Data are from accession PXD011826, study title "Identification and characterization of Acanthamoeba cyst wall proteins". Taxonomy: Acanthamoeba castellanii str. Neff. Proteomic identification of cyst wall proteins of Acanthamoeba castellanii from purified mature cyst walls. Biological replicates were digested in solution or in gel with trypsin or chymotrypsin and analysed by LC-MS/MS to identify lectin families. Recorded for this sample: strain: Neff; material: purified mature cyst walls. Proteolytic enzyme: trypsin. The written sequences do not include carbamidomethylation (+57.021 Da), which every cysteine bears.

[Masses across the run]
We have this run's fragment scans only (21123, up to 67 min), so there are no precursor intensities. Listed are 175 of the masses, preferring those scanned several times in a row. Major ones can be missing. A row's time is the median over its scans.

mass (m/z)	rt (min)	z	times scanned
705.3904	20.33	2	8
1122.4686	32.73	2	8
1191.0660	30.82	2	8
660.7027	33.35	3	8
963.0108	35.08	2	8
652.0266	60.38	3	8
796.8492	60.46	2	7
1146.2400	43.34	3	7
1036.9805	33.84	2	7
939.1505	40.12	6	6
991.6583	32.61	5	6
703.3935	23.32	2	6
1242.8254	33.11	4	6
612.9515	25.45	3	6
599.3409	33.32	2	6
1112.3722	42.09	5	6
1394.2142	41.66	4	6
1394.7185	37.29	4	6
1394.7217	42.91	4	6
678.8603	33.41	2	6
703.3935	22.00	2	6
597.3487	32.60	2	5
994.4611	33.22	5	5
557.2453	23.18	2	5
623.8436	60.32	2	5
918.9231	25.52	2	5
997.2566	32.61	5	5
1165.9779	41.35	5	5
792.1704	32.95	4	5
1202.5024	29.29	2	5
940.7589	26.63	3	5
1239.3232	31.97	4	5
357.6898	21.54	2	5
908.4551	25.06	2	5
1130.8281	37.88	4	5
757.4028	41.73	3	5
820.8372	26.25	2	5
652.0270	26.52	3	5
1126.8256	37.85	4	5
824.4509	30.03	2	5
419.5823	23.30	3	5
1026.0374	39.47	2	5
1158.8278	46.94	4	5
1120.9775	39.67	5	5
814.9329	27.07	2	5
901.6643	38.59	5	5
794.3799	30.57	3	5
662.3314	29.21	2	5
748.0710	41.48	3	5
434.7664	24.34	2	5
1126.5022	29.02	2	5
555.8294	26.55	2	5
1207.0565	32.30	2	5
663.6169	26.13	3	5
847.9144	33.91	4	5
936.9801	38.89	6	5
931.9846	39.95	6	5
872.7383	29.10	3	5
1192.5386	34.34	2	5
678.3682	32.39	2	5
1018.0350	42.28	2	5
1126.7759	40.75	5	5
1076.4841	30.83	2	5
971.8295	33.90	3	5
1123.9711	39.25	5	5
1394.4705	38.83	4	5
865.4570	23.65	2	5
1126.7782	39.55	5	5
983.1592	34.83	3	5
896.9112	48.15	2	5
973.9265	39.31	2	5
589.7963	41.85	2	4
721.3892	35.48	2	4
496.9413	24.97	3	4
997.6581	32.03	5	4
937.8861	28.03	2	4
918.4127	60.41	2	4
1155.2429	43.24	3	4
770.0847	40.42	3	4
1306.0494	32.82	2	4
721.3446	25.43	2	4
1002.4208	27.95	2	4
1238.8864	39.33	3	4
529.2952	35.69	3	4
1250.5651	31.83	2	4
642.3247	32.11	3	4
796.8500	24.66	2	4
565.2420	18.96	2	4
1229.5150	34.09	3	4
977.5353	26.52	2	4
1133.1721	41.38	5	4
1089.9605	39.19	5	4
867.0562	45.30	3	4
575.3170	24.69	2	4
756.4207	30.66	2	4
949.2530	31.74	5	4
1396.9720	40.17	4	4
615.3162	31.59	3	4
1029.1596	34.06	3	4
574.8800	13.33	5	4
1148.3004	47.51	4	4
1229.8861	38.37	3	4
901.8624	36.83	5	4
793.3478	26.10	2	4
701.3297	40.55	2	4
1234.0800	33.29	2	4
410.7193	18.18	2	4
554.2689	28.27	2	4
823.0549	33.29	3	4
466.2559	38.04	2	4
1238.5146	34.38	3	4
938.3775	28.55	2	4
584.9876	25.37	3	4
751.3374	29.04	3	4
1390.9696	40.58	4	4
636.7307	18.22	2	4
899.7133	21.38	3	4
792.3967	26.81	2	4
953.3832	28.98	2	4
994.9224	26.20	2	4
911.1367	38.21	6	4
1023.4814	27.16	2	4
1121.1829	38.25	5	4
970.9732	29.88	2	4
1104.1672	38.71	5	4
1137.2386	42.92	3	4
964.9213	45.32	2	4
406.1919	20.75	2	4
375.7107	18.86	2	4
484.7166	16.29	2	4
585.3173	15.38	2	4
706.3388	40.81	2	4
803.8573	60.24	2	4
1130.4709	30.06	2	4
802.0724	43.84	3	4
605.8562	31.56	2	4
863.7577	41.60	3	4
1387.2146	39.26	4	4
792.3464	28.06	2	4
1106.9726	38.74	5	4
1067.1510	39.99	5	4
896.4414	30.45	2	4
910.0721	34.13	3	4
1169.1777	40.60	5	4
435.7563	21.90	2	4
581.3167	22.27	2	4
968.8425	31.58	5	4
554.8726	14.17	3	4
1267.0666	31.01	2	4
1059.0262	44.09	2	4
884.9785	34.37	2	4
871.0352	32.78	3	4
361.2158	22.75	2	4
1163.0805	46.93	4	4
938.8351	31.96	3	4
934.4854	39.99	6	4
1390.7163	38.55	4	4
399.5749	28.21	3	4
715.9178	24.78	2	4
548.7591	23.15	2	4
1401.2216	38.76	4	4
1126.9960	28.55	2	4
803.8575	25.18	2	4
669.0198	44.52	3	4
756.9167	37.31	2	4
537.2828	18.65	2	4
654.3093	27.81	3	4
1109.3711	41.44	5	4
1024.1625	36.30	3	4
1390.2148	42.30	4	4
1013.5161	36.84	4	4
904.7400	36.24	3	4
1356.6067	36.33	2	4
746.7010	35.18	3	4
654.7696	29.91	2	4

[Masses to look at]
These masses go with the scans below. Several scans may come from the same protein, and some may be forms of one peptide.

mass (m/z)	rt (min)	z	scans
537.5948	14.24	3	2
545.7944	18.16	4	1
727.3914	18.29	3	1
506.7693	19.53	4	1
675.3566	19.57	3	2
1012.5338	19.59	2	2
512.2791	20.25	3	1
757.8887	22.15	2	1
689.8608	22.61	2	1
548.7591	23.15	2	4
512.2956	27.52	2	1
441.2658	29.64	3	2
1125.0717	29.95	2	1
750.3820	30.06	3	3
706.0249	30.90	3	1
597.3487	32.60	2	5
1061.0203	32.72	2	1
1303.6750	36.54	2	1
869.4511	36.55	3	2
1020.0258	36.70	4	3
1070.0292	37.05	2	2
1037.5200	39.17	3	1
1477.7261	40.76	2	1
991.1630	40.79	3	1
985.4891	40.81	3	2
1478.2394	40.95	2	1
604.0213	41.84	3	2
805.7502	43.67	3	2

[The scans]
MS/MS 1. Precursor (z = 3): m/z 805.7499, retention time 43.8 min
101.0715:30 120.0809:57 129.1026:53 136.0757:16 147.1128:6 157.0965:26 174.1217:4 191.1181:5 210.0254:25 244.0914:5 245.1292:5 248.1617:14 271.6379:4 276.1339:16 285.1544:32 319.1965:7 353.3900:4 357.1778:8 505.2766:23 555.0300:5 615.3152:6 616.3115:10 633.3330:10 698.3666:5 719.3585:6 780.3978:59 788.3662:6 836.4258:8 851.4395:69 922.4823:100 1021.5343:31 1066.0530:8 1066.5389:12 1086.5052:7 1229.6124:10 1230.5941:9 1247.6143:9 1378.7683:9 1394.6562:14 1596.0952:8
Matched peaks:
- 147.1128: y1
- 248.1617: y2
- 319.1965: y3
- 505.2766: y4
- 633.3330: y5
- 780.3978: y6
- 851.4395: y7
- 922.4823: y8
- 1021.5343: y9
- 1066.0530: y18^2+
- 157.0965: b2
- 285.1544: b3
- 1247.6143: b11
- 615.3152: y5-18
- 616.3115: y5-17
- 1229.6124: b11-18
- 1230.5941: b11-17
- 129.1026: a2
- 244.0914: int NE
- 276.1339: int FQ
- 357.1778: int LNE
- 101.0715: Q immonium
- 120.0809: F immonium
- 136.0757: Y immonium
Possible sequences:
* GVQYLNEIKDSFVAAFQWATK, probability 99%
Protein: Eukaryotic translation elongation factor 2, putative (ACA1_220140, L8GT20)

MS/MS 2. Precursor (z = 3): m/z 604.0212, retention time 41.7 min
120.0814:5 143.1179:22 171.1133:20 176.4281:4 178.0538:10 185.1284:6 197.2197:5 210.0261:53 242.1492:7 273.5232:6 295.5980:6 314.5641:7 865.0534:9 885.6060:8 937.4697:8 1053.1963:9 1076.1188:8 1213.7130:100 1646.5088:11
Matched peaks:
- 1213.7130: y10
- 171.1133: b2
- 242.1492: b3
- 143.1179: a2
- 185.1284: int LA
- 120.0814: F immonium
Possible sequences:
* GLALEIPPLDRFLDKL, probability 60%
Protein: Eukaryotic translation elongation factor 2, putative (ACA1_220140, L8GT20), if the peptide is right

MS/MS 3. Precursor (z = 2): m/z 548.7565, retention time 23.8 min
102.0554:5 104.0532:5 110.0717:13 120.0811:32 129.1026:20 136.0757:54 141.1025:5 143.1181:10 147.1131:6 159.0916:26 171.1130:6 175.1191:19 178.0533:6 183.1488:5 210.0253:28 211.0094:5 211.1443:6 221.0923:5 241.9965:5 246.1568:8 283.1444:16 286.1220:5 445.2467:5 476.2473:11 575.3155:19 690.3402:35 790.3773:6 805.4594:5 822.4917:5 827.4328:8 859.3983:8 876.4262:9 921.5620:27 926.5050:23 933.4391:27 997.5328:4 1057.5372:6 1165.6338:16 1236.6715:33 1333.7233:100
Matched peaks:
- 175.1191: y1
- 246.1568: y2
- 476.2473: y4
- 575.3155: y5
- 690.3402: y6
- 876.4262: y7
- 933.4391: y8
- 221.0923: b2
- 859.3983: y7-17
- 102.0554: E immonium
- 136.0757: Y immonium
- 159.0916: W immonium
Possible sequences:
* YGWDVTEAR, probability 99%
Protein: Eukaryotic translation elongation factor 2, putative (ACA1_220140, L8GT20)
Looks chimeric with: FYPAEDVPRPIPSR (3+), giving y7 822.4917, y8 921.5620, y10 1165.6338, y11 1236.6715, y12 1333.7233

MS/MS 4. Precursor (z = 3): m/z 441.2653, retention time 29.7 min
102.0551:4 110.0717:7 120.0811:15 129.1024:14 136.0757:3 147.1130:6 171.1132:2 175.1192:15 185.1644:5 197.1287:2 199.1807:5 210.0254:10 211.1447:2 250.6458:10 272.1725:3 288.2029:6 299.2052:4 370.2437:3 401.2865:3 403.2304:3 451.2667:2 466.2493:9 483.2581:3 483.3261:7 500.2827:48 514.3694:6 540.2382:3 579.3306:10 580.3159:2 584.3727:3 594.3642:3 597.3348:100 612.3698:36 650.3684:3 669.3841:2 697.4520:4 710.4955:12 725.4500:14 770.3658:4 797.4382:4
Matched peaks:
- 175.1192: y1
- 403.2304: y3
- 500.2827: y4
- 250.6458: y4^2+
- 597.3348: y5
- 299.2052: b3
- 370.2437: b4
- 483.3261: b5
- 612.3698: b6
- 725.4500: b7
- 483.2581: y4-17
- 579.3306: y5-18
- 580.3159: y5-17
- 594.3642: b6-18
- 584.3727: a6
- 171.1132: int GL
- 211.1447: int IP
- 102.0551: E immonium
Possible sequences:
* KGLALEIPPLDR, probability 99%
Protein: Eukaryotic translation elongation factor 2, putative (ACA1_220140, L8GT20)

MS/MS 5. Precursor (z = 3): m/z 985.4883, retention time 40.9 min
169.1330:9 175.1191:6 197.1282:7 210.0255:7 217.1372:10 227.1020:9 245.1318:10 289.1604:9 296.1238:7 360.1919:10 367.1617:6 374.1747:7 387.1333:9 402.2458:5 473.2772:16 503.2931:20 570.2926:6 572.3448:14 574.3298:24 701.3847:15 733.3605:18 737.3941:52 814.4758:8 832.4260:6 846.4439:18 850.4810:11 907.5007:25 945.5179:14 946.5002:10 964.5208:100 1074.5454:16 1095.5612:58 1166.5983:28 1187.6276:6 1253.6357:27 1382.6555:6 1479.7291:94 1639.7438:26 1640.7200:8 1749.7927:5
Matched peaks:
- 175.1191: y1
- 289.1604: y2
- 402.2458: y3
- 503.2931: y4
- 574.3298: y5
- 737.3941: y6
- 850.4810: y7
- 907.5007: y8
- 964.5208: y9
- 1095.5612: y10
- 1166.5983: y11
- 1253.6357: y12
- 1479.7291: y14
- 1639.7438: y15
- 245.1318: b2
- 374.1747: b3
- 570.2926: b5
- 733.3605: b6
- 846.4439: b7
- 945.5179: b8
- 1074.5454: b9
- 1187.6276: b10
- 360.1919: y6-18^2+
- 1749.7927: y16-18
- 217.1372: a2
- 169.1330: int PV-28
- 197.1282: int PV
- 227.1020: int EP
- 387.1333: int CPE
- 473.2772: int PVYL
- 572.3448: int PVYLV
- 701.3847: int PVYLVE
Possible sequences:
* LMEPVYLVEIQCPESAMGGIYATLNR, probability 99%
Protein: Eukaryotic translation elongation factor 2, putative (ACA1_220140, L8GT20)

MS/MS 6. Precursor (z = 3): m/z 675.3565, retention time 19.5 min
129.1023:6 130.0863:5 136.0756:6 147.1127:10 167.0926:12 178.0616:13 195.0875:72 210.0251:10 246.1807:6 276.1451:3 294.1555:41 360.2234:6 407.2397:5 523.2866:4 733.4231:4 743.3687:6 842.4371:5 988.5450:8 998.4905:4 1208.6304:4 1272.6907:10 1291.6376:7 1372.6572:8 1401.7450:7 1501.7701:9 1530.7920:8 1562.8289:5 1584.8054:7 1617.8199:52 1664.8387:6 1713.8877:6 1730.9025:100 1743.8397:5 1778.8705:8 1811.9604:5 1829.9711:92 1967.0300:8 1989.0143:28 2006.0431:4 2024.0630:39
Matched peaks:
- 147.1127: y1
- 246.1807: y2
- 360.2234: y3
- 523.2866: y4
- 733.4231: y6
- 988.5450: y9
- 1401.7450: y12
- 1530.7920: y13
- 1617.8199: y14
- 1730.9025: y15
- 1829.9711: y16
- 1967.0300: y17
- 195.0875: b2
- 294.1555: b3
- 407.2397: b4
- 1291.6376: b12
- 1501.7701: b14
- 1664.8387: b15
- 1778.8705: b16
- 129.1023: y1-18
- 130.0863: y1-17
- 1713.8877: y15-17
- 1811.9604: y16-18
- 276.1451: b3-18
- 167.0926: a2
- 2024.0630: p
- 136.0756: Y immonium
Possible sequences:
* GHVISEEQRPGTPLYNVK, probability 99%
Protein: Eukaryotic translation elongation factor 2, putative (ACA1_220140, L8GT20)

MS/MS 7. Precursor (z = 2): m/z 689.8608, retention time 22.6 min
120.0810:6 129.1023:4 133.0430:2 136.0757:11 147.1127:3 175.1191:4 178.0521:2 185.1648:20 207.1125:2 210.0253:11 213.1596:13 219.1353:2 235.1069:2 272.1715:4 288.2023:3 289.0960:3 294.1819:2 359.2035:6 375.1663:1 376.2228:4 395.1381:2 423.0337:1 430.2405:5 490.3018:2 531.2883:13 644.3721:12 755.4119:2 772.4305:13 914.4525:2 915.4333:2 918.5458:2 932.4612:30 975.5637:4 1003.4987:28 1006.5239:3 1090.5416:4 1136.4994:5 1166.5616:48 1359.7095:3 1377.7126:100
Matched peaks:
- 175.1191: y1
- 272.1715: y2
- 359.2035: y3
- 430.2405: y4
- 531.2883: y5
- 644.3721: y6
- 772.4305: y7
- 932.4612: y8
- 1003.4987: y9
- 1166.5616: y10
- 213.1596: b2
- 376.2228: b3
- 914.4525: y8-18
- 915.4333: y8-17
- 185.1648: a2
- 207.1125: int YA-28
- 235.1069: int YA
- 289.0960: int CQ
- 395.1381: int YAC
- 133.0430: C(cam) immonium
- 136.0757: Y immonium
Possible sequences:
* VIYACQLTASPR, probability 99%
Protein: Eukaryotic translation elongation factor 2, putative (ACA1_220140, L8GT20)

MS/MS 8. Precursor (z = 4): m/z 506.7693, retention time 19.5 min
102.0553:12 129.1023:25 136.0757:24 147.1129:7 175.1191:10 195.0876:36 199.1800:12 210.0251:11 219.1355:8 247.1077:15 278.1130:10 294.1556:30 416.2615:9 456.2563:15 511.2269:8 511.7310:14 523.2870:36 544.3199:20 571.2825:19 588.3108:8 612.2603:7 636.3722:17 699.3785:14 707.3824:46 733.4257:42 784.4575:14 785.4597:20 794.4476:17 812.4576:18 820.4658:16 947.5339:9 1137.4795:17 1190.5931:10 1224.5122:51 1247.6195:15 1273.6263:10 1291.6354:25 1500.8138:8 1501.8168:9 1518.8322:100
The same neutral mass as scan 6, in a different charge state and at about the same time. The peaks in common include that scan's b2, b3, b12, y1, y4 and y6.
Matched peaks:
- 147.1129: y1
- 523.2870: y4
- 636.3722: y5
- 733.4257: y6
- 195.0876: b2
- 294.1556: b3
- 1190.5931: b11
- 1291.6354: b12
- 129.1023: y1-18
- 1273.6263: b12-18
- 102.0553: E immonium
- 136.0757: Y immonium
Possible sequences:
* GHVISEEQRPGTPLYNVK, probability 90%
Protein: Eukaryotic translation elongation factor 2, putative (ACA1_220140, L8GT20)

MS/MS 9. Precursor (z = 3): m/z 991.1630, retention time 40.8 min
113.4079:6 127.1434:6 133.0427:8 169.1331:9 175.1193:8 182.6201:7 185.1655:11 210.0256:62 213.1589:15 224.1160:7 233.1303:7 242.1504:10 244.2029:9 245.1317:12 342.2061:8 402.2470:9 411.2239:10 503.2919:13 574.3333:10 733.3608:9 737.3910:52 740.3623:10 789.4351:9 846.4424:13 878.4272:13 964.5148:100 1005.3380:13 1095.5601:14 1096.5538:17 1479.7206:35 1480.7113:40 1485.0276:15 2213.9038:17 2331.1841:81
Matched peaks:
- 175.1193: y1
- 402.2470: y3
- 503.2919: y4
- 574.3333: y5
- 737.3910: y6
- 964.5148: y9
- 1095.5601: y10
- 1479.7206: y14
- 740.3623: y14^2+
- 233.1303: a2
- 133.0427: C(cam) immonium
- 1096.5538: y10 13C
- 1480.7113: y14 13C
Possible sequences:
* LM(+15.99)EPVYLVEIQCPESAMGGIYATLNR via the M+1 peak, probability 60%
* LMEPVYLVEIQCPESAM(+15.99)GGIYATLNR via the M+1 peak, probability 20%
Too few site-determining ions to place the modification firmly.
Protein: Eukaryotic translation elongation factor 2, putative (ACA1_220140, L8GT20), if the peptide is right

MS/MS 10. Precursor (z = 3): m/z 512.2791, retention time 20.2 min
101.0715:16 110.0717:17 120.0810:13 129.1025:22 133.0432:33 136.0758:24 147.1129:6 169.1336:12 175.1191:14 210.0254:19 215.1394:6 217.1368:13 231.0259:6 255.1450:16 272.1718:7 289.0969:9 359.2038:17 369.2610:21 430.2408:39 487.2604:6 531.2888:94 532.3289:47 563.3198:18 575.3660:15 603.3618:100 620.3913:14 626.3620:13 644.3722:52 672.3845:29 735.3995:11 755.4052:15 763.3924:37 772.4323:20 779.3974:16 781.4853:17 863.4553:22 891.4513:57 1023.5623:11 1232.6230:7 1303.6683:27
Compared with scan 7, this peptide measures about 156.11 Da heavier. Recurring here: scan 7's y1, y2, y3, y4, y5, y6 and y7. Shifted by that mass: scan 7's b2 to 369.2610 (b3 here), b3 to 532.3289 (b4 here).
Matched peaks:
- 175.1191: y1
- 272.1718: y2
- 359.2038: y3
- 430.2408: y4
- 531.2888: y5
- 644.3722: y6
- 772.4323: y7
- 369.2610: b3
- 532.3289: b4
- 603.3618: b5
- 763.3924: b6
- 891.4513: b7
- 255.1450: y2-17
- 626.3620: y6-18
- 755.4052: y7-17
- 120.0810: b2-17^2+
- 575.3660: a5
- 735.3995: a6
- 863.4553: a7
- 215.1394: int LT
- 289.0969: int CQ
- 101.0715: Q immonium
- 133.0432: C(cam) immonium
- 136.0758: Y immonium
Possible sequences:
* RVIYACQLTASPR, probability 99%
Protein: Eukaryotic translation elongation factor 2, putative (ACA1_220140, L8GT20)

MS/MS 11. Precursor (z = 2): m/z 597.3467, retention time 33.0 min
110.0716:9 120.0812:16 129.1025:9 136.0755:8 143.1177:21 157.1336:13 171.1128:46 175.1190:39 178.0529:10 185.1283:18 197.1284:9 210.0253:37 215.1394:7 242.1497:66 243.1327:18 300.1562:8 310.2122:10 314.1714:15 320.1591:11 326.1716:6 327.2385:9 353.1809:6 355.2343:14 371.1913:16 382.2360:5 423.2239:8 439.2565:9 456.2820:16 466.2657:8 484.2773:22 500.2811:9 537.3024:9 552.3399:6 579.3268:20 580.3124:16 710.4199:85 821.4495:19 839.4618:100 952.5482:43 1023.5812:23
Against scan 4, the neutral mass is about 128.10 Da lighter. Recurring here: scan 4's y1 and y4. Moved by the same mass: scan 4's b3 to 171.1128 (b2 here), b4 to 242.1497 (b3 here), b5 to 355.2343 (b4 here), b6 to 484.2773 (b5 here).
Matched peaks:
- 175.1190: y1
- 500.2811: y4
- 710.4199: y6
- 839.4618: y7
- 952.5482: y8
- 1023.5812: y9
- 171.1128: b2
- 242.1497: b3
- 355.2343: b4
- 484.2773: b5
- 579.3268: y5-18
- 580.3124: y5-17
- 821.4495: y7-18
- 466.2657: b5-18
- 143.1177: a2
- 327.2385: a4
- 456.2820: a5
- 157.1336: int LA-28
- 185.1283: int LA
- 215.1394: int LE-28
- 243.1327: int LE
- 314.1714: int ALE
- 326.1716: int PLD
- 423.2239: int PPLD
Possible sequences:
* GLALEIPPLDR, probability 99%
Protein: Eukaryotic translation elongation factor 2, putative (ACA1_220140, L8GT20)

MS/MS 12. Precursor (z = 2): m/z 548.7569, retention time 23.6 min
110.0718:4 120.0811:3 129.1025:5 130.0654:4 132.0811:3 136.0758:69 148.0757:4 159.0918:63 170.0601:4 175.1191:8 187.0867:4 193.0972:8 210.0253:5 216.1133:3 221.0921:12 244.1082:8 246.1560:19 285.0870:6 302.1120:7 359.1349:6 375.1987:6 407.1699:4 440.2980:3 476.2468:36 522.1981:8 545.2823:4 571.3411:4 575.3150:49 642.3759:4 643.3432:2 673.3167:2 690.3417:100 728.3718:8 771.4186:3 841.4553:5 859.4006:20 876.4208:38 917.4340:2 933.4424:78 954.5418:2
Same precursor as scan 3 and at about the same time. Recurring here: that scan's b2, y1, y2, y4, y5, y6, y7 and y8.
Matched peaks:
- 175.1191: y1
- 246.1560: y2
- 375.1987: y3
- 476.2468: y4
- 575.3150: y5
- 690.3417: y6
- 876.4208: y7
- 933.4424: y8
- 221.0921: b2
- 407.1699: b3
- 522.1981: b4
- 673.3167: y6-17
- 859.4006: y7-17
- 193.0972: a2
- 216.1133: int GW-28
- 244.1082: int GW
- 302.1120: int WD
- 359.1349: int GWD
- 136.0758: Y immonium
- 159.0918: W immonium
Possible sequences:
* YGWDVTEAR, probability 99%
Protein: Eukaryotic translation elongation factor 2, putative (ACA1_220140, L8GT20)

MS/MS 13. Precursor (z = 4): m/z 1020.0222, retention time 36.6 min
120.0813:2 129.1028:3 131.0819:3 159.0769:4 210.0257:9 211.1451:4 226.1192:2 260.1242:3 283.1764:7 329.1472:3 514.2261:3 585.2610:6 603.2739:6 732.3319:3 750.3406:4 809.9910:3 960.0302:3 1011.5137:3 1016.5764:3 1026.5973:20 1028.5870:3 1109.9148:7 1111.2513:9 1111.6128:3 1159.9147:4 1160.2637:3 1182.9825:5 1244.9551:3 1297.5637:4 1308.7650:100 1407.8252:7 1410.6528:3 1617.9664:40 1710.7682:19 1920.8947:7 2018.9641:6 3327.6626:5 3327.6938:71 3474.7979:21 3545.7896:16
Matched peaks:
- 1026.5973: y9
- 1308.7650: y12
- 1407.8252: y13
- 1617.9664: y15
- 1109.9148: y29^3+
- 3474.7979: y30
- 159.0769: b2
- 260.1242: b3
- 603.2739: b7
- 750.3406: b8
- 329.1472: b4-18
- 514.2261: b6-18
- 585.2610: b7-18
- 732.3319: b8-18
- 131.0819: a2
- 211.1451: int PL
- 226.1192: int PQ
- 283.1764: int PGK
- 120.0813: F immonium
Possible sequences:
* SATSGQAFPQCVFDHWQVIQGDPLVPGKPQEIVLATR, probability 90%
Protein: Eukaryotic translation elongation factor 2, putative (ACA1_220140, L8GT20)

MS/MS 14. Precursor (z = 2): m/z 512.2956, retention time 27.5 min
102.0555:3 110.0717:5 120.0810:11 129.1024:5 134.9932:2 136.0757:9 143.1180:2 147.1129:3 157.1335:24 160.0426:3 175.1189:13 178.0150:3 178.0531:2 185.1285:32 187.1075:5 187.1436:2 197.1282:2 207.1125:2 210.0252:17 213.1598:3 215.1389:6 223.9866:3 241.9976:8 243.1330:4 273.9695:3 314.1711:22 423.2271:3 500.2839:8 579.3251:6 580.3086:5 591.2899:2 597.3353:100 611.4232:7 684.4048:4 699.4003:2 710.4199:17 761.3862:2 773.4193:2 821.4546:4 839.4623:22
Against scan 11, this peptide measures about 170.10 Da lighter. Shared peaks include scan 11's y1, y4, y6 and y7. Moved by the same mass: scan 11's b4 to 185.1285 (b2 here), b5 to 314.1711 (b3 here).
Matched peaks:
- 175.1189: y1
- 500.2839: y4
- 597.3353: y5
- 710.4199: y6
- 839.4623: y7
- 185.1285: b2
- 314.1711: b3
- 579.3251: y5-18
- 580.3086: y5-17
- 821.4546: y7-18
- 157.1335: a2
- 215.1389: int LE-28
- 243.1330: int LE
- 423.2271: int PPLD
- 102.0555: E immonium
Possible sequences:
* ALEIPPLDR, probability 99%
Protein: Eukaryotic translation elongation factor 2, putative (ACA1_220140, L8GT20)

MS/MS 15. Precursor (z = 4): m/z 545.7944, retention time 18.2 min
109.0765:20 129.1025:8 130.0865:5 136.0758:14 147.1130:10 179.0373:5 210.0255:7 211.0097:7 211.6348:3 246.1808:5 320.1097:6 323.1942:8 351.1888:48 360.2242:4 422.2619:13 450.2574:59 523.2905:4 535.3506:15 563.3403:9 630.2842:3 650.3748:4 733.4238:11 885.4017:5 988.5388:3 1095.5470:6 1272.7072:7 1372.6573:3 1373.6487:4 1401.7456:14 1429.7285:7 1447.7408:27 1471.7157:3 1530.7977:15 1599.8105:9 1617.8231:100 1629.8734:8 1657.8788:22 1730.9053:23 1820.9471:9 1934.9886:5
Compared with scan 8, the neutral mass is about 156.10 Da heavier. Recurring here: scan 8's y1, y4 and y6. Moved by the same mass: that scan's b2 to 351.1888 (b3 here), b3 to 450.2574 (b4 here), b12 to 1447.7408 (b13 here).
Matched peaks:
- 147.1130: y1
- 246.1808: y2
- 360.2242: y3
- 523.2905: y4
- 733.4238: y6
- 988.5388: y9
- 1272.7072: y11
- 1401.7456: y12
- 1530.7977: y13
- 1617.8231: y14
- 1730.9053: y15
- 351.1888: b3
- 450.2574: b4
- 563.3403: b5
- 650.3748: b6
- 1447.7408: b13
- 1657.8788: b15
- 1820.9471: b16
- 1934.9886: b17
- 129.1025: y1-18
- 130.0865: y1-17
- 1599.8105: y14-18
- 1429.7285: b13-18
- 323.1942: a3
- 422.2619: a4
- 535.3506: a5
- 1629.8734: a15
- 136.0758: Y immonium
Possible sequences:
* RGHVISEEQRPGTPLYNVK, probability 99%
Protein: Eukaryotic translation elongation factor 2, putative (ACA1_220140, L8GT20)

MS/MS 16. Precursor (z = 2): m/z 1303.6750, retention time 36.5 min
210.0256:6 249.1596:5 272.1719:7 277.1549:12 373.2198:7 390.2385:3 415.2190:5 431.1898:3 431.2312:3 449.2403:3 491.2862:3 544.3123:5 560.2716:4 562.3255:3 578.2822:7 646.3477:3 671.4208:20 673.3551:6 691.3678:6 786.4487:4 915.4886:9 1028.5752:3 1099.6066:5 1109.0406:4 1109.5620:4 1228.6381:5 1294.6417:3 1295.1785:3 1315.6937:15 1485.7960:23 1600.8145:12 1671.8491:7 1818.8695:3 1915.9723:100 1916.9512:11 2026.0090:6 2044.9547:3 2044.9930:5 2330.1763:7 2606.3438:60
Matched peaks:
- 272.1719: y2
- 373.2198: y3
- 671.4208: y6
- 786.4487: y7
- 915.4886: y8
- 1028.5752: y9
- 1099.6066: y10
- 1228.6381: y11
- 1315.6937: y12
- 1485.7960: y14
- 1600.8145: y15
- 1671.8491: y16
- 1915.9723: y18
- 2044.9930: y19
- 1109.0406: y21^2+
- 2330.1763: y22
- 277.1549: b2
- 390.2385: b3
- 491.2862: b4
- 562.3255: b5
- 691.3678: b6
- 544.3123: b5-18
- 673.3551: b6-18
- 249.1596: a2
- 1295.1785: p-17^2+
- 2606.3438: p
- 415.2190: int LTAE
- 431.1898: int PFAD
- 449.2403: int YLTA
Possible sequences:
* LYLTAEPFADGLSEAIEDGKITPR, probability 99%
Protein: Eukaryotic translation elongation factor 2, putative (ACA1_220140, L8GT20)

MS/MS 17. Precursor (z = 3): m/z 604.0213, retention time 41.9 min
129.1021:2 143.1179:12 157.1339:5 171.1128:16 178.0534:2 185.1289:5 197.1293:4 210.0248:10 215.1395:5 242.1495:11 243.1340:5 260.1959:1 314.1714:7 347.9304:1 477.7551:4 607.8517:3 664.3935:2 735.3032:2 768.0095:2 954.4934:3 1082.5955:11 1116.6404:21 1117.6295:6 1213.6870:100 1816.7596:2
Against scan 11, the neutral mass is about 616.36 Da heavier. Recurring here: scan 11's b2 and b3. Shifted by that mass: scan 11's y4 to 1116.6404 (y9 here).
Matched peaks:
- 260.1959: y2
- 1116.6404: y9
- 1213.6870: y10
- 171.1128: b2
- 242.1495: b3
- 143.1179: a2
- 157.1339: int LA-28
- 185.1289: int LA
- 215.1395: int LE-28
- 243.1340: int LE
- 314.1714: int ALE
Possible sequences:
* GLALEIPPLDRFLDKL, probability 90%
Protein: Eukaryotic translation elongation factor 2, putative (ACA1_220140, L8GT20)

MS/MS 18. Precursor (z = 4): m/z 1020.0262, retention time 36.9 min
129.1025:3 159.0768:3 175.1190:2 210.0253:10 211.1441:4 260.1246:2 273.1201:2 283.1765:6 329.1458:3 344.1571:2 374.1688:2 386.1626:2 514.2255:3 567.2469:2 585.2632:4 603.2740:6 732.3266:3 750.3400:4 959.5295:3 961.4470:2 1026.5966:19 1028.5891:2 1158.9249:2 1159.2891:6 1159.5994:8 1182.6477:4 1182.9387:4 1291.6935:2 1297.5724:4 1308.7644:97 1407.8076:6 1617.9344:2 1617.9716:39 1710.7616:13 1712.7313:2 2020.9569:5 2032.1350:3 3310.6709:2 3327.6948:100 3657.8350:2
Same precursor as scan 13 and at about the same time. Shared peaks include that scan's b2, b3, b7, b8, y9, y12 and y15.
Matched peaks:
- 175.1190: y1
- 1026.5966: y9
- 1308.7644: y12
- 1617.9716: y15
- 159.0768: b2
- 260.1246: b3
- 603.2740: b7
- 750.3400: b8
- 3310.6709: y29-17
- 329.1458: b4-18
- 386.1626: b5-18
- 514.2255: b6-18
- 585.2632: b7-18
- 732.3266: b8-18
- 211.1441: int PL
- 273.1201: int SGQ
- 283.1765: int PGK
- 344.1571: int SGQA
- 374.1688: int TSGQ
Possible sequences:
* SATSGQAFPQCVFDHWQVIQGDPLVPGKPQEIVLATR, probability 90%
Protein: Eukaryotic translation elongation factor 2, putative (ACA1_220140, L8GT20)

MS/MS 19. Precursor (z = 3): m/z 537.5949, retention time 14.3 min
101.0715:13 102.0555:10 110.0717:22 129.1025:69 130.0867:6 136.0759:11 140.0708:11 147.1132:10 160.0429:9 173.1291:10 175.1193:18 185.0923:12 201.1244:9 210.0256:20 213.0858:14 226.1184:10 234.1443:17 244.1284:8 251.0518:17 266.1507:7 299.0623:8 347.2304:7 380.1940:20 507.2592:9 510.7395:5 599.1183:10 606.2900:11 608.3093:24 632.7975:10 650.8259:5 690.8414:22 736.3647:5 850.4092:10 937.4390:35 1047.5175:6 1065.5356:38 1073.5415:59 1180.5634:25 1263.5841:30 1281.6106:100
Matched peaks:
- 147.1132: y1
- 234.1443: y2
- 347.2304: y3
- 507.2592: y4
- 608.3093: y5
- 736.3647: y6
- 850.4092: y7
- 937.4390: y8
- 1065.5356: y9
- 1180.5634: y10
- 1281.6106: y11
- 690.8414: y12^2+
- 129.1025: y1-18
- 130.0867: y1-17
- 1047.5175: y9-18
- 632.7975: y11-17^2+
- 213.0858: b2-18
- 102.0555: a1
- 173.1291: int TV-28
- 201.1244: int TV
- 244.1284: int DK
- 101.0715: Q immonium
Possible sequences:
* ETVTDKSNQTCLSK, probability 99%
Protein: Eukaryotic translation elongation factor 2, putative (ACA1_220140, L8GT20)

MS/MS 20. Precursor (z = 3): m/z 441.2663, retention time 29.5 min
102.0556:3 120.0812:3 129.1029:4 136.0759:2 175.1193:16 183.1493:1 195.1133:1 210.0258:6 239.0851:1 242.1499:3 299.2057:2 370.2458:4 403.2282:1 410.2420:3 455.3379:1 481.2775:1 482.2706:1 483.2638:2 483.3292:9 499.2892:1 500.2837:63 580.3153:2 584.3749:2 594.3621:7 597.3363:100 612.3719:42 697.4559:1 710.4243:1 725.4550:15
Same precursor as scan 4 and at about the same time. The peaks in common include that scan's b4, b5, b6, b7, y1, y3, y4 and y5.
Matched peaks:
- 175.1193: y1
- 403.2282: y3
- 500.2837: y4
- 597.3363: y5
- 710.4243: y6
- 299.2057: b3
- 370.2458: b4
- 483.3292: b5
- 612.3719: b6
- 725.4550: b7
- 482.2706: y4-18
- 580.3153: y5-17
- 594.3621: b6-18
- 455.3379: a5
- 584.3749: a6
- 195.1133: int PP
- 242.1499: int GLA
- 102.0556: E immonium
Possible sequences:
* KGLALEIPPLDR, probability 99%
Protein: Eukaryotic translation elongation factor 2, putative (ACA1_220140, L8GT20)

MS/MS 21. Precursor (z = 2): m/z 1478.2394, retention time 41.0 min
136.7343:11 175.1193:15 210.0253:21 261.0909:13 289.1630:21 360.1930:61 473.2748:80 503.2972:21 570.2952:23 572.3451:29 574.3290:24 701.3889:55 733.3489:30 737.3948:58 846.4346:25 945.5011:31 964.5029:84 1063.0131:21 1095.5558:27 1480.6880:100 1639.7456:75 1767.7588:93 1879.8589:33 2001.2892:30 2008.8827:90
Matched peaks:
- 175.1193: y1
- 289.1630: y2
- 503.2972: y4
- 574.3290: y5
- 737.3948: y6
- 964.5029: y9
- 1095.5558: y10
- 1639.7456: y15
- 570.2952: b5
- 733.3489: b6
- 846.4346: b7
- 945.5011: b8
- 261.0909: int ME
- 360.1930: int PVY
- 473.2748: int PVYL
- 572.3451: int PVYLV
- 701.3889: int PVYLVE
Possible sequences:
* LMEPVYLVEIQCPESAMGGIYATLNR via the M+1 peak, probability 90%
Protein: Eukaryotic translation elongation factor 2, putative (ACA1_220140, L8GT20)

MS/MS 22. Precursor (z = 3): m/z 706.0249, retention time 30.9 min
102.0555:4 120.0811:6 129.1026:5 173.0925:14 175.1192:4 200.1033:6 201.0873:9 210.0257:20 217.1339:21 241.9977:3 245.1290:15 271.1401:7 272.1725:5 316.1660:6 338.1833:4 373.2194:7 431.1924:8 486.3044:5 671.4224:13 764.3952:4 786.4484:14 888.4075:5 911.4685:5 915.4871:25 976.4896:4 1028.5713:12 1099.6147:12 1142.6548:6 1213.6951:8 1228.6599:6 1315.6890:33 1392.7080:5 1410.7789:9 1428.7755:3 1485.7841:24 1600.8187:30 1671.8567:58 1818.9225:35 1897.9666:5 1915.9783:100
Relative to scan 16, the neutral mass is about 490.28 Da lighter. The peaks in common include scan 16's y9, y10, y11, y12, y14, y15, y16 and y18. Shifted by that mass: that scan's b6 to 201.0873 (b2 here).
Matched peaks:
- 175.1192: y1
- 272.1725: y2
- 373.2194: y3
- 486.3044: y4
- 671.4224: y6
- 786.4484: y7
- 915.4871: y8
- 1028.5713: y9
- 1099.6147: y10
- 1228.6599: y11
- 1315.6890: y12
- 1428.7755: y13
- 1485.7841: y14
- 1600.8187: y15
- 1671.8567: y16
- 1818.9225: y17
- 1915.9783: y18
- 201.0873: b2
- 888.4075: b9
- 1897.9666: y18-18
- 173.0925: a2
- 217.1339: int PF-28
- 245.1290: int PF
- 316.1660: int PFA
- 431.1924: int PFAD
- 102.0555: E immonium
- 120.0811: F immonium
Possible sequences:
* AEPFADGLSEAIEDGKITPR, probability 99%
Protein: Eukaryotic translation elongation factor 2, putative (ACA1_220140, L8GT20)

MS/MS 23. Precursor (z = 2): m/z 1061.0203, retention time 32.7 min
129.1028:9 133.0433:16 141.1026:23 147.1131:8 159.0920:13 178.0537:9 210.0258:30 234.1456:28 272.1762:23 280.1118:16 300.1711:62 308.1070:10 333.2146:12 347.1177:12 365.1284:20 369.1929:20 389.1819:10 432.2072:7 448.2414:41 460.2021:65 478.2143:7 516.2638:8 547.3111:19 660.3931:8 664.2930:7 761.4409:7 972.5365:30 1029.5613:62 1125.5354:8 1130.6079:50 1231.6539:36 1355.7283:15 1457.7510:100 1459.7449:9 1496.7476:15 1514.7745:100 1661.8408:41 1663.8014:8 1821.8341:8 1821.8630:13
Matched peaks:
- 147.1131: y1
- 234.1456: y2
- 333.2146: y3
- 448.2414: y4
- 547.3111: y5
- 660.3931: y6
- 761.4409: y7
- 972.5365: y9
- 1029.5613: y10
- 1130.6079: y11
- 1231.6539: y12
- 1457.7510: y14
- 1514.7745: y15
- 1661.8408: y16
- 1821.8630: y17
- 300.1711: b2
- 460.2021: b3
- 664.2930: b5
- 129.1028: y1-18
- 272.1762: a2
- 432.2072: a3
- 280.1118: int CF-28
- 308.1070: int CF
- 347.1177: int WC
- 365.1284: int CFG
- 133.0433: C(cam) immonium
- 159.0920: W immonium
Possible sequences:
* IWCFGPETTGPNTLVDVSK, probability 99%
Protein: Eukaryotic translation elongation factor 2, putative (ACA1_220140, L8GT20)

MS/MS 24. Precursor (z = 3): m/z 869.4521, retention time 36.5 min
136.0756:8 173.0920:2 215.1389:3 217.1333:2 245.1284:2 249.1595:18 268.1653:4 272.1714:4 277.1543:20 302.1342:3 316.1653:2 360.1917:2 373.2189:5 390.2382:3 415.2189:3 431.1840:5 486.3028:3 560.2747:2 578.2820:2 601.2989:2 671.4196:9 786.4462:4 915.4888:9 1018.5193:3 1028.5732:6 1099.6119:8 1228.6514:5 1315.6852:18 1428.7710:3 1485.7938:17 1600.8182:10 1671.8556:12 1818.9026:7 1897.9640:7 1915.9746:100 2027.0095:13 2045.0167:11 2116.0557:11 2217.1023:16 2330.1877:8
Same neutral mass as scan 16, in a different charge state and at about the same time. Recurring here: scan 16's y11, y12, y14, y15, y16, y18, y19 and y22.
Matched peaks:
- 272.1714: y2
- 373.2189: y3
- 486.3028: y4
- 671.4196: y6
- 786.4462: y7
- 915.4888: y8
- 1028.5732: y9
- 1099.6119: y10
- 1228.6514: y11
- 1315.6852: y12
- 1428.7710: y13
- 1485.7938: y14
- 1600.8182: y15
- 1671.8556: y16
- 1915.9746: y18
- 2045.0167: y19
- 2116.0557: y20
- 2217.1023: y21
- 2330.1877: y22
- 277.1543: b2
- 390.2382: b3
- 1897.9640: y18-18
- 2027.0095: y19-18
- 249.1595: a2
- 173.0920: int TA
- 215.1389: int LT
- 217.1333: int PF-28
- 245.1284: int PF
- 302.1342: int TAE
- 316.1653: int PFA
- 415.2189: int LTAE
- 601.2989: int PFADGL
- 136.0756: Y immonium
Possible sequences:
* LYLTAEPFADGLSEAIEDGKITPR, probability 99%
Protein: Eukaryotic translation elongation factor 2, putative (ACA1_220140, L8GT20)

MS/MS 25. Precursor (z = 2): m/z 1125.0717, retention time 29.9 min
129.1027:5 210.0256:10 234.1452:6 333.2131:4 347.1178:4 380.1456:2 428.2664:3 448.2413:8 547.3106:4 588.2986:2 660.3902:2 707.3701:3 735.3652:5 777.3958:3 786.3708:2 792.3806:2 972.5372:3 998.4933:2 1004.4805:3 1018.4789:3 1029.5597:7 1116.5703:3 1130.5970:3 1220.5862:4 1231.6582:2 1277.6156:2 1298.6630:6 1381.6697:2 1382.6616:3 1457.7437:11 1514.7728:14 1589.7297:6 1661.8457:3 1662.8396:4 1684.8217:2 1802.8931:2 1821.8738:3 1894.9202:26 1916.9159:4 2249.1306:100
Relative to scan 23, the neutral mass is about 128.10 Da heavier. Shared peaks include that scan's y9, y10, y11, y12, y14, y15, y16 and y17. Shifted by that mass: scan 23's b2 to 428.2664 (b3 here), b3 to 588.2986 (b4 here), b5 to 792.3806 (b6 here).
Matched peaks:
- 234.1452: y2
- 333.2131: y3
- 448.2413: y4
- 547.3106: y5
- 660.3902: y6
- 972.5372: y9
- 1029.5597: y10
- 1130.5970: y11
- 1231.6582: y12
- 1457.7437: y14
- 1514.7728: y15
- 1661.8457: y16
- 1821.8738: y17
- 1004.4805: y18^2+
- 428.2664: b3
- 588.2986: b4
- 735.3652: b5
- 792.3806: b6
- 1018.4789: b8
- 1220.5862: b10
- 1277.6156: b11
- 1589.7297: b14
- 1916.9159: b17
- 129.1027: y1-18
- 786.3708: b14-18^2+
- 1684.8217: b15-18
- 707.3701: a5
- 1116.5703: p-17^2+
- 2249.1306: p
- 1662.8396: y16 13C
Possible sequences:
* KIWCFGPETTGPNTLVDVSK, probability 99%
Protein: Eukaryotic translation elongation factor 2, putative (ACA1_220140, L8GT20)

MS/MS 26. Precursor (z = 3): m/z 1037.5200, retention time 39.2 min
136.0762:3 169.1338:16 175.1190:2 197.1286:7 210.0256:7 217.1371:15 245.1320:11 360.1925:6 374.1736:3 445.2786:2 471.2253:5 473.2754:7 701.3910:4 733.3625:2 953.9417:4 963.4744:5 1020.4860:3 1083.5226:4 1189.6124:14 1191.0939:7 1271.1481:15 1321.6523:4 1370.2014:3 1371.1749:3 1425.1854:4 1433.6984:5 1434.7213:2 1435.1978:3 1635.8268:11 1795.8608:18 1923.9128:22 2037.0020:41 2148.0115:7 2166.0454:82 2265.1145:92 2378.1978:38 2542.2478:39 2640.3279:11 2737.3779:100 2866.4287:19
Relative to scan 5, the neutral mass is about 156.10 Da heavier. Shared peaks include scan 5's b2, b3, b6 and y1. Shifted by that mass: that scan's y14 to 1635.8268 (y15 here), y15 to 1795.8608 (y16 here).
Matched peaks:
- 175.1190: y1
- 1635.8268: y15
- 1795.8608: y16
- 1923.9128: y17
- 2037.0020: y18
- 2166.0454: y19
- 1083.5226: y19^2+
- 2265.1145: y20
- 2378.1978: y21
- 1189.6124: y21^2+
- 2640.3279: y23
- 2737.3779: y24
- 2866.4287: y25
- 245.1320: b2
- 374.1736: b3
- 471.2253: b4
- 733.3625: b6
- 953.9417: y17-17^2+
- 217.1371: a2
- 169.1338: int PV-28
- 197.1286: int PV
- 360.1925: int PVY
- 473.2754: int PVYL
- 701.3910: int PVYLVE
- 136.0762: Y immonium
Possible sequences:
* LMEPVYLVEIQCPESAMGGIYATLNRR, probability 90%
Protein: Eukaryotic translation elongation factor 2, putative (ACA1_220140, L8GT20)

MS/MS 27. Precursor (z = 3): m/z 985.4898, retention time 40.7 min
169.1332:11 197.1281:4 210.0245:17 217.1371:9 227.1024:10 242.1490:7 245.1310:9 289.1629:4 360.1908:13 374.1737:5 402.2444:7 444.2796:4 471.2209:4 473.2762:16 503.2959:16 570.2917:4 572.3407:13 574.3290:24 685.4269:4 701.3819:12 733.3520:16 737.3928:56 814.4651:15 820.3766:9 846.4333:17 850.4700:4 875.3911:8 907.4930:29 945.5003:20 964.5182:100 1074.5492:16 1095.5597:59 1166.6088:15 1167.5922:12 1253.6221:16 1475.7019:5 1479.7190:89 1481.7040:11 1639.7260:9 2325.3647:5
The same precursor as scan 5 and at about the same time. The peaks in common include scan 5's y7, y8, y9, y10, y11, y12, y14 and y15.
Matched peaks:
- 289.1629: y2
- 402.2444: y3
- 503.2959: y4
- 574.3290: y5
- 737.3928: y6
- 850.4700: y7
- 907.4930: y8
- 964.5182: y9
- 1095.5597: y10
- 1166.6088: y11
- 1253.6221: y12
- 1479.7190: y14
- 1639.7260: y15
- 820.3766: y15^2+
- 245.1310: b2
- 374.1737: b3
- 471.2209: b4
- 570.2917: b5
- 733.3520: b6
- 846.4333: b7
- 945.5003: b8
- 1074.5492: b9
- 1475.7019: b12
- 360.1908: y6-18^2+
- 875.3911: y16-18^2+
- 217.1371: a2
- 169.1332: int PV-28
- 197.1281: int PV
- 227.1024: int EP
- 242.1490: int IQ
- 473.2762: int PVYL
- 572.3407: int PVYLV
- 701.3819: int PVYLVE
Possible sequences:
* LMEPVYLVEIQCPESAMGGIYATLNR, probability 99%
Protein: Eukaryotic translation elongation factor 2, putative (ACA1_220140, L8GT20)

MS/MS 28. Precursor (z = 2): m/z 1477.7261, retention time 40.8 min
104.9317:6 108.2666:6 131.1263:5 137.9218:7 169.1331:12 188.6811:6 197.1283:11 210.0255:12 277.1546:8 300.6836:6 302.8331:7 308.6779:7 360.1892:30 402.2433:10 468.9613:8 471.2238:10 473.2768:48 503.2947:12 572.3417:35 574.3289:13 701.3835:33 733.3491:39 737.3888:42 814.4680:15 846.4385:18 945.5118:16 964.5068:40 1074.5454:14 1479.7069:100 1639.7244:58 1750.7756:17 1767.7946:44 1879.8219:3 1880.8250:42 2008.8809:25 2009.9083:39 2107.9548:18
The same neutral mass as scan 5, in a different charge state and at about the same time. The peaks in common include that scan's b9, y3, y4, y5, y6, y9, y14 and y15.
Matched peaks:
- 402.2433: y3
- 503.2947: y4
- 574.3289: y5
- 737.3888: y6
- 964.5068: y9
- 1479.7069: y14
- 1639.7244: y15
- 1767.7946: y16
- 2009.9083: y18
- 471.2238: b4
- 733.3491: b6
- 846.4385: b7
- 945.5118: b8
- 1074.5454: b9
- 1750.7756: y16-17
- 169.1331: int PV-28
- 197.1283: int PV
- 277.1546: int YL
- 360.1892: int PVY
- 572.3417: int PVYLV
- 701.3835: int PVYLVE
Possible sequences:
* LMEPVYLVEIQCPESAMGGIYATLNR, probability 99%
Protein: Eukaryotic translation elongation factor 2, putative (ACA1_220140, L8GT20)

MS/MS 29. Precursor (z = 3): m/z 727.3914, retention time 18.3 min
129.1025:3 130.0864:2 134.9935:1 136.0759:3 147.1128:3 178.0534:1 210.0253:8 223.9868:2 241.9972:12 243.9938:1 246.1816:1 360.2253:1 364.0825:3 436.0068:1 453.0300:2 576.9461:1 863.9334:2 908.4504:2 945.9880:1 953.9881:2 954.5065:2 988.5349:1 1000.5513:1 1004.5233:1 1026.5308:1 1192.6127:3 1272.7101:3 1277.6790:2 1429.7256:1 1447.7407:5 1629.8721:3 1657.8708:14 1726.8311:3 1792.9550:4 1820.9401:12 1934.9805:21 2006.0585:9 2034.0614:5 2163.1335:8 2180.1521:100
The same neutral mass as scan 15, in a different charge state and at about the same time. Shared peaks include scan 15's b15, b16, b17, y1, y2, y3, y9 and y11.
Matched peaks:
- 147.1128: y1
- 246.1816: y2
- 360.2253: y3
- 988.5349: y9
- 1272.7101: y11
- 908.4504: b8
- 1192.6127: b10
- 1447.7407: b13
- 1657.8708: b15
- 1820.9401: b16
- 1934.9805: b17
- 2034.0614: b18
- 129.1025: y1-18
- 130.0864: y1-17
- 2006.0585: y18-18
- 1429.7256: b13-18
- 1629.8721: a15
- 1792.9550: a16
- 2180.1521: p
- 136.0759: Y immonium
Possible sequences:
* RGHVISEEQRPGTPLYNVK, probability 90%
Protein: Eukaryotic translation elongation factor 2, putative (ACA1_220140, L8GT20)

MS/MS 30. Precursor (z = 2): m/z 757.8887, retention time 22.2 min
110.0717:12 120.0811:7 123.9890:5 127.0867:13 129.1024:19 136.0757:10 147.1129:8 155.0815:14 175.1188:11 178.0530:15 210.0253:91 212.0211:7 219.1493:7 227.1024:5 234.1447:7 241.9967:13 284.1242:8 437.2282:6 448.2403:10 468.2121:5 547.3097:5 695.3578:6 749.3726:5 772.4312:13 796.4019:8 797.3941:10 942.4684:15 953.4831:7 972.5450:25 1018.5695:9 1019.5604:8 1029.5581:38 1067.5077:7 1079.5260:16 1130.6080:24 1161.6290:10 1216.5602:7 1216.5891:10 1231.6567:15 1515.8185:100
Against scan 23, the neutral mass is about 606.26 Da lighter. Shared peaks include that scan's y1, y2, y4, y5, y9, y10, y11 and y12.
Matched peaks:
- 147.1129: y1
- 234.1447: y2
- 448.2403: y4
- 547.3097: y5
- 972.5450: y9
- 1029.5581: y10
- 1130.6080: y11
- 1231.6567: y12
- 155.0815: b2
- 284.1242: b3
- 129.1024: y1-18
- 468.2121: b5-18
- 127.0867: a2
- 749.3726: p-17^2+
Possible sequences:
* GPETTGPNTLVDVSK, probability 99%
Protein: Eukaryotic translation elongation factor 2, putative (ACA1_220140, L8GT20)

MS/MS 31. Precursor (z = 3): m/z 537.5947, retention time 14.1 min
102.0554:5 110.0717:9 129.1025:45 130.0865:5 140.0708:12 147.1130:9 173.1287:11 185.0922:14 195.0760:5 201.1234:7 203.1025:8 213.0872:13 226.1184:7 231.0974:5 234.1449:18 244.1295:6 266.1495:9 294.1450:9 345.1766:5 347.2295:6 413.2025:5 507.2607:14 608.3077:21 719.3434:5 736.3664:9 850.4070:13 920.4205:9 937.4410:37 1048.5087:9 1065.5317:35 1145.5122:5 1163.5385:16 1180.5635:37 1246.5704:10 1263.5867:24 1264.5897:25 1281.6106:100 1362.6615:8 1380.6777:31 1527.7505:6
Same precursor as scan 19 and at about the same time. Recurring here: scan 19's y4, y5, y6, y7, y8, y9, y10 and y11.
Matched peaks:
- 147.1130: y1
- 234.1449: y2
- 347.2295: y3
- 507.2607: y4
- 608.3077: y5
- 736.3664: y6
- 850.4070: y7
- 937.4410: y8
- 1065.5317: y9
- 1180.5635: y10
- 1281.6106: y11
- 1380.6777: y12
- 231.0974: b2
- 129.1025: y1-18
- 130.0865: y1-17
- 719.3434: y6-17
- 920.4205: y8-17
- 1048.5087: y9-17
- 1163.5385: y10-17
- 1264.5897: y11-17
- 1362.6615: y12-18
- 213.0872: b2-18
- 413.2025: b4-18
- 102.0554: a1
- 203.1025: a2
- 173.1287: int TV-28
- 201.1234: int TV
- 244.1295: int DK
- 345.1766: int TDK
Possible sequences:
* ETVTDKSNQTCLSK, probability 99%
Protein: Eukaryotic translation elongation factor 2, putative (ACA1_220140, L8GT20)

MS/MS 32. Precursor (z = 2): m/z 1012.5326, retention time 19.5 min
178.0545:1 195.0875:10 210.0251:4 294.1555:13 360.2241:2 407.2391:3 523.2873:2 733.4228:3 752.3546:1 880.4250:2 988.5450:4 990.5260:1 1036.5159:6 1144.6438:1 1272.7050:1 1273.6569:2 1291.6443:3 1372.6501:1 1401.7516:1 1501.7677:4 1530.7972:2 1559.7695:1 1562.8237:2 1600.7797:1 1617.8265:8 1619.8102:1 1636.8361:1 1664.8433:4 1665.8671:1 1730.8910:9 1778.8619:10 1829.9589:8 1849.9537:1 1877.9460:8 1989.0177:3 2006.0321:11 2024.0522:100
The same neutral mass as scan 8, at another charge and at about the same time. Recurring here: that scan's b2, b3, b12, y4 and y6.
Matched peaks:
- 360.2241: y3
- 523.2873: y4
- 733.4228: y6
- 988.5450: y9
- 1144.6438: y10
- 1272.7050: y11
- 1401.7516: y12
- 1530.7972: y13
- 1617.8265: y14
- 1730.8910: y15
- 1829.9589: y16
- 195.0875: b2
- 294.1555: b3
- 407.2391: b4
- 752.3546: b7
- 880.4250: b8
- 1036.5159: b9
- 1291.6443: b12
- 1501.7677: b14
- 1664.8433: b15
- 1778.8619: b16
- 1877.9460: b17
- 1600.7797: y14-17
- 1636.8361: a15
- 1849.9537: a17
- 2024.0522: p
Possible sequences:
* GHVISEEQRPGTPLYNVK, probability 99%
Protein: Eukaryotic translation elongation factor 2, putative (ACA1_220140, L8GT20)

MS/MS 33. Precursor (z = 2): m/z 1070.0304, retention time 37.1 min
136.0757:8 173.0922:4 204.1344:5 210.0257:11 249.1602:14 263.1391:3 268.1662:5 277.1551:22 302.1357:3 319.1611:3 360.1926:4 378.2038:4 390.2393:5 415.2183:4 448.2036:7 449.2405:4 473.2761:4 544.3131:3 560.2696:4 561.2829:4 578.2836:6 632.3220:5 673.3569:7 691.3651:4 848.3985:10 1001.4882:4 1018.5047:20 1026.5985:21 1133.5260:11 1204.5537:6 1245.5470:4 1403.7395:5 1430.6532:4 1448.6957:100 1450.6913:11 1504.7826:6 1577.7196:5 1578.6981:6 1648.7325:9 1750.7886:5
Relative to scan 24, the neutral mass is about 467.29 Da lighter. Recurring here: scan 24's b2 and b3. Moved by the same mass: that scan's y6 to 204.1344 (y2 here), y7 to 319.1611 (y3 here), y8 to 448.2036 (y4 here), y9 to 561.2829 (y5 here), y10 to 632.3220 (y6 here).
Matched peaks:
- 204.1344: y2
- 319.1611: y3
- 448.2036: y4
- 561.2829: y5
- 632.3220: y6
- 848.3985: y8
- 1018.5047: y10
- 1133.5260: y11
- 1204.5537: y12
- 1448.6957: y14
- 1577.7196: y15
- 277.1551: b2
- 390.2393: b3
- 691.3651: b6
- 302.1357: y3-17
- 1001.4882: y10-17
- 473.2761: b4-18
- 544.3131: b5-18
- 673.3569: b6-18
- 249.1602: a2
- 173.0922: int TA
- 360.1926: int YLT-18
- 378.2038: int YLT
- 415.2183: int LTAE
- 449.2405: int YLTA
- 136.0757: Y immonium
Possible sequences:
* LYLTAEPFADGLSEAIEDGK, probability 99%
Protein: Eukaryotic translation elongation factor 2, putative (ACA1_220140, L8GT20)

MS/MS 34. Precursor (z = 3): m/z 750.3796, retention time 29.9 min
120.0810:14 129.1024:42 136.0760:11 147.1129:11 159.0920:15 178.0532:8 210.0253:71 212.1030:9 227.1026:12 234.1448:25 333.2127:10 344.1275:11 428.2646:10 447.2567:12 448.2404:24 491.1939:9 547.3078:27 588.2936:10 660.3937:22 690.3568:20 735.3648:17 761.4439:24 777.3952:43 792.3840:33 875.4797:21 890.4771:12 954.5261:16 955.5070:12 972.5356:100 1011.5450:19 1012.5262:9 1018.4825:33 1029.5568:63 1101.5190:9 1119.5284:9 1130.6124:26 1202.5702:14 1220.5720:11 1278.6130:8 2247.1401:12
The same neutral mass as scan 25, at another charge and at about the same time. Shared peaks include that scan's y2, y3, y4, y5, y6, y9, y10 and y11.
Matched peaks:
- 147.1129: y1
- 234.1448: y2
- 333.2127: y3
- 448.2404: y4
- 547.3078: y5
- 660.3937: y6
- 761.4439: y7
- 875.4797: y8
- 972.5356: y9
- 1029.5568: y10
- 1130.6124: y11
- 428.2646: b3
- 588.2936: b4
- 735.3648: b5
- 792.3840: b6
- 1018.4825: b8
- 1119.5284: b9
- 1220.5720: b10
- 129.1024: y1-18
- 954.5261: y9-18
- 955.5070: y9-17
- 1011.5450: y10-18
- 1012.5262: y10-17
- 1101.5190: b9-18
- 1202.5702: b10-18
- 212.1030: int PN
- 227.1026: int PE
- 120.0810: F immonium
- 159.0920: W immonium
Possible sequences:
* KIWCFGPETTGPNTLVDVSK, probability 99%
Protein: Eukaryotic translation elongation factor 2, putative (ACA1_220140, L8GT20)

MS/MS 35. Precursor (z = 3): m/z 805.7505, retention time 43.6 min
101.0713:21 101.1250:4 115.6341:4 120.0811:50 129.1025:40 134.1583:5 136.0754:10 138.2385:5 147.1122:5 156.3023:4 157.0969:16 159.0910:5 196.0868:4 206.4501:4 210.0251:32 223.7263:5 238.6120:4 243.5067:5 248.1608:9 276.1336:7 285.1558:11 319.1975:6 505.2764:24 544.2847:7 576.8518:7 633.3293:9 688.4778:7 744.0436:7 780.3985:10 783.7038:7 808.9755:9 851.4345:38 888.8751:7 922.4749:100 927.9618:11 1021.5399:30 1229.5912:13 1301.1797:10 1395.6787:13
Same precursor as scan 1 and at about the same time. Shared peaks include that scan's y2, y3, y4, y5, y6, y7, y8 and y9.
Matched peaks:
- 147.1122: y1
- 248.1608: y2
- 319.1975: y3
- 505.2764: y4
- 633.3293: y5
- 780.3985: y6
- 851.4345: y7
- 922.4749: y8
- 1021.5399: y9
- 927.9618: y16^2+
- 157.0969: b2
- 285.1558: b3
- 544.2847: b5-17
- 129.1025: a2
- 276.1336: int FQ
- 101.0713: Q immonium
- 120.0811: F immonium
- 136.0754: Y immonium
- 159.0910: W immonium
Possible sequences:
* GVQYLNEIKDSFVAAFQWATK, probability 99%
Protein: Eukaryotic translation elongation factor 2, putative (ACA1_220140, L8GT20)

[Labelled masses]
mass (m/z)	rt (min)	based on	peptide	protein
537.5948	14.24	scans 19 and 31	ETVTDKSNQTCLSK	Eukaryotic translation elongation factor 2, putative (L8GT20)
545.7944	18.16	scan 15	RGHVISEEQRPGTPLYNVK	Eukaryotic translation elongation factor 2, putative (L8GT20)
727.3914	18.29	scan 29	RGHVISEEQRPGTPLYNVK	Eukaryotic translation elongation factor 2, putative (L8GT20)
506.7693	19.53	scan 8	GHVISEEQRPGTPLYNVK	Eukaryotic translation elongation factor 2, putative (L8GT20)
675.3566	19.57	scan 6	GHVISEEQRPGTPLYNVK	Eukaryotic translation elongation factor 2, putative (L8GT20)
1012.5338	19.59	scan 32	GHVISEEQRPGTPLYNVK	Eukaryotic translation elongation factor 2, putative (L8GT20)
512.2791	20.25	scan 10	RVIYACQLTASPR	Eukaryotic translation elongation factor 2, putative (L8GT20)
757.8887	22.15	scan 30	GPETTGPNTLVDVSK	Eukaryotic translation elongation factor 2, putative (L8GT20)
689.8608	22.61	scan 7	VIYACQLTASPR	Eukaryotic translation elongation factor 2, putative (L8GT20)
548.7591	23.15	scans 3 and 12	YGWDVTEAR	Eukaryotic translation elongation factor 2, putative (L8GT20)
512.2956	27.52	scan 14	ALEIPPLDR	Eukaryotic translation elongation factor 2, putative (L8GT20)
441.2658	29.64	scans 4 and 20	KGLALEIPPLDR	Eukaryotic translation elongation factor 2, putative (L8GT20)
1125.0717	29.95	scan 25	KIWCFGPETTGPNTLVDVSK	Eukaryotic translation elongation factor 2, putative (L8GT20)
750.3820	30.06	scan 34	KIWCFGPETTGPNTLVDVSK	Eukaryotic translation elongation factor 2, putative (L8GT20)
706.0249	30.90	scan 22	AEPFADGLSEAIEDGKITPR	Eukaryotic translation elongation factor 2, putative (L8GT20)
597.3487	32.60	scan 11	GLALEIPPLDR	Eukaryotic translation elongation factor 2, putative (L8GT20)
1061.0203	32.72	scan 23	IWCFGPETTGPNTLVDVSK	Eukaryotic translation elongation factor 2, putative (L8GT20)
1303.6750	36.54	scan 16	LYLTAEPFADGLSEAIEDGKITPR	Eukaryotic translation elongation factor 2, putative (L8GT20)
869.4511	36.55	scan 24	LYLTAEPFADGLSEAIEDGKITPR	Eukaryotic translation elongation factor 2, putative (L8GT20)
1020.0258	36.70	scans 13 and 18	SATSGQAFPQCVFDHWQVIQGDPLVPGKPQEIVLATR	Eukaryotic translation elongation factor 2, putative (L8GT20)
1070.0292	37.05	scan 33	LYLTAEPFADGLSEAIEDGK	Eukaryotic translation elongation factor 2, putative (L8GT20)
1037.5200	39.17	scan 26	LMEPVYLVEIQCPESAMGGIYATLNRR	Eukaryotic translation elongation factor 2, putative (L8GT20)
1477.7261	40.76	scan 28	LMEPVYLVEIQCPESAMGGIYATLNR	Eukaryotic translation elongation factor 2, putative (L8GT20)
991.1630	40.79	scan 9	LM(+15.99)EPVYLVEIQCPESAMGGIYATLNR via the M+1 peak (uncertain)	Eukaryotic translation elongation factor 2, putative (L8GT20), if the peptide is right
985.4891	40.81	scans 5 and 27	LMEPVYLVEIQCPESAMGGIYATLNR	Eukaryotic translation elongation factor 2, putative (L8GT20)
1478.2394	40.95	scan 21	LMEPVYLVEIQCPESAMGGIYATLNR via the M+1 peak	Eukaryotic translation elongation factor 2, putative (L8GT20)
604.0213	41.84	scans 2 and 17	GLALEIPPLDRFLDKL	Eukaryotic translation elongation factor 2, putative (L8GT20)
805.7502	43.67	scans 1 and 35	GVQYLNEIKDSFVAAFQWATK	Eukaryotic translation elongation factor 2, putative (L8GT20)

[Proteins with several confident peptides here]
- Scans 1, 3, 4, 5, 6, 7, 8, 10, 11, 12, 13, 14, 15, 16, 17, 18, 19, 20, 21, 22, 23, 24, 25, 26, 27, 28, 29, 30, 31, 32, 33, 34 and 35: 20 peptides of Eukaryotic translation elongation factor 2, putative (ACA1_220140, L8GT20). These scans cover residues 563-576, 584-607, 621-670, 709-767, 784-820 and 823-839 of its 839 residues. Scans 2 and 9 may belong here too.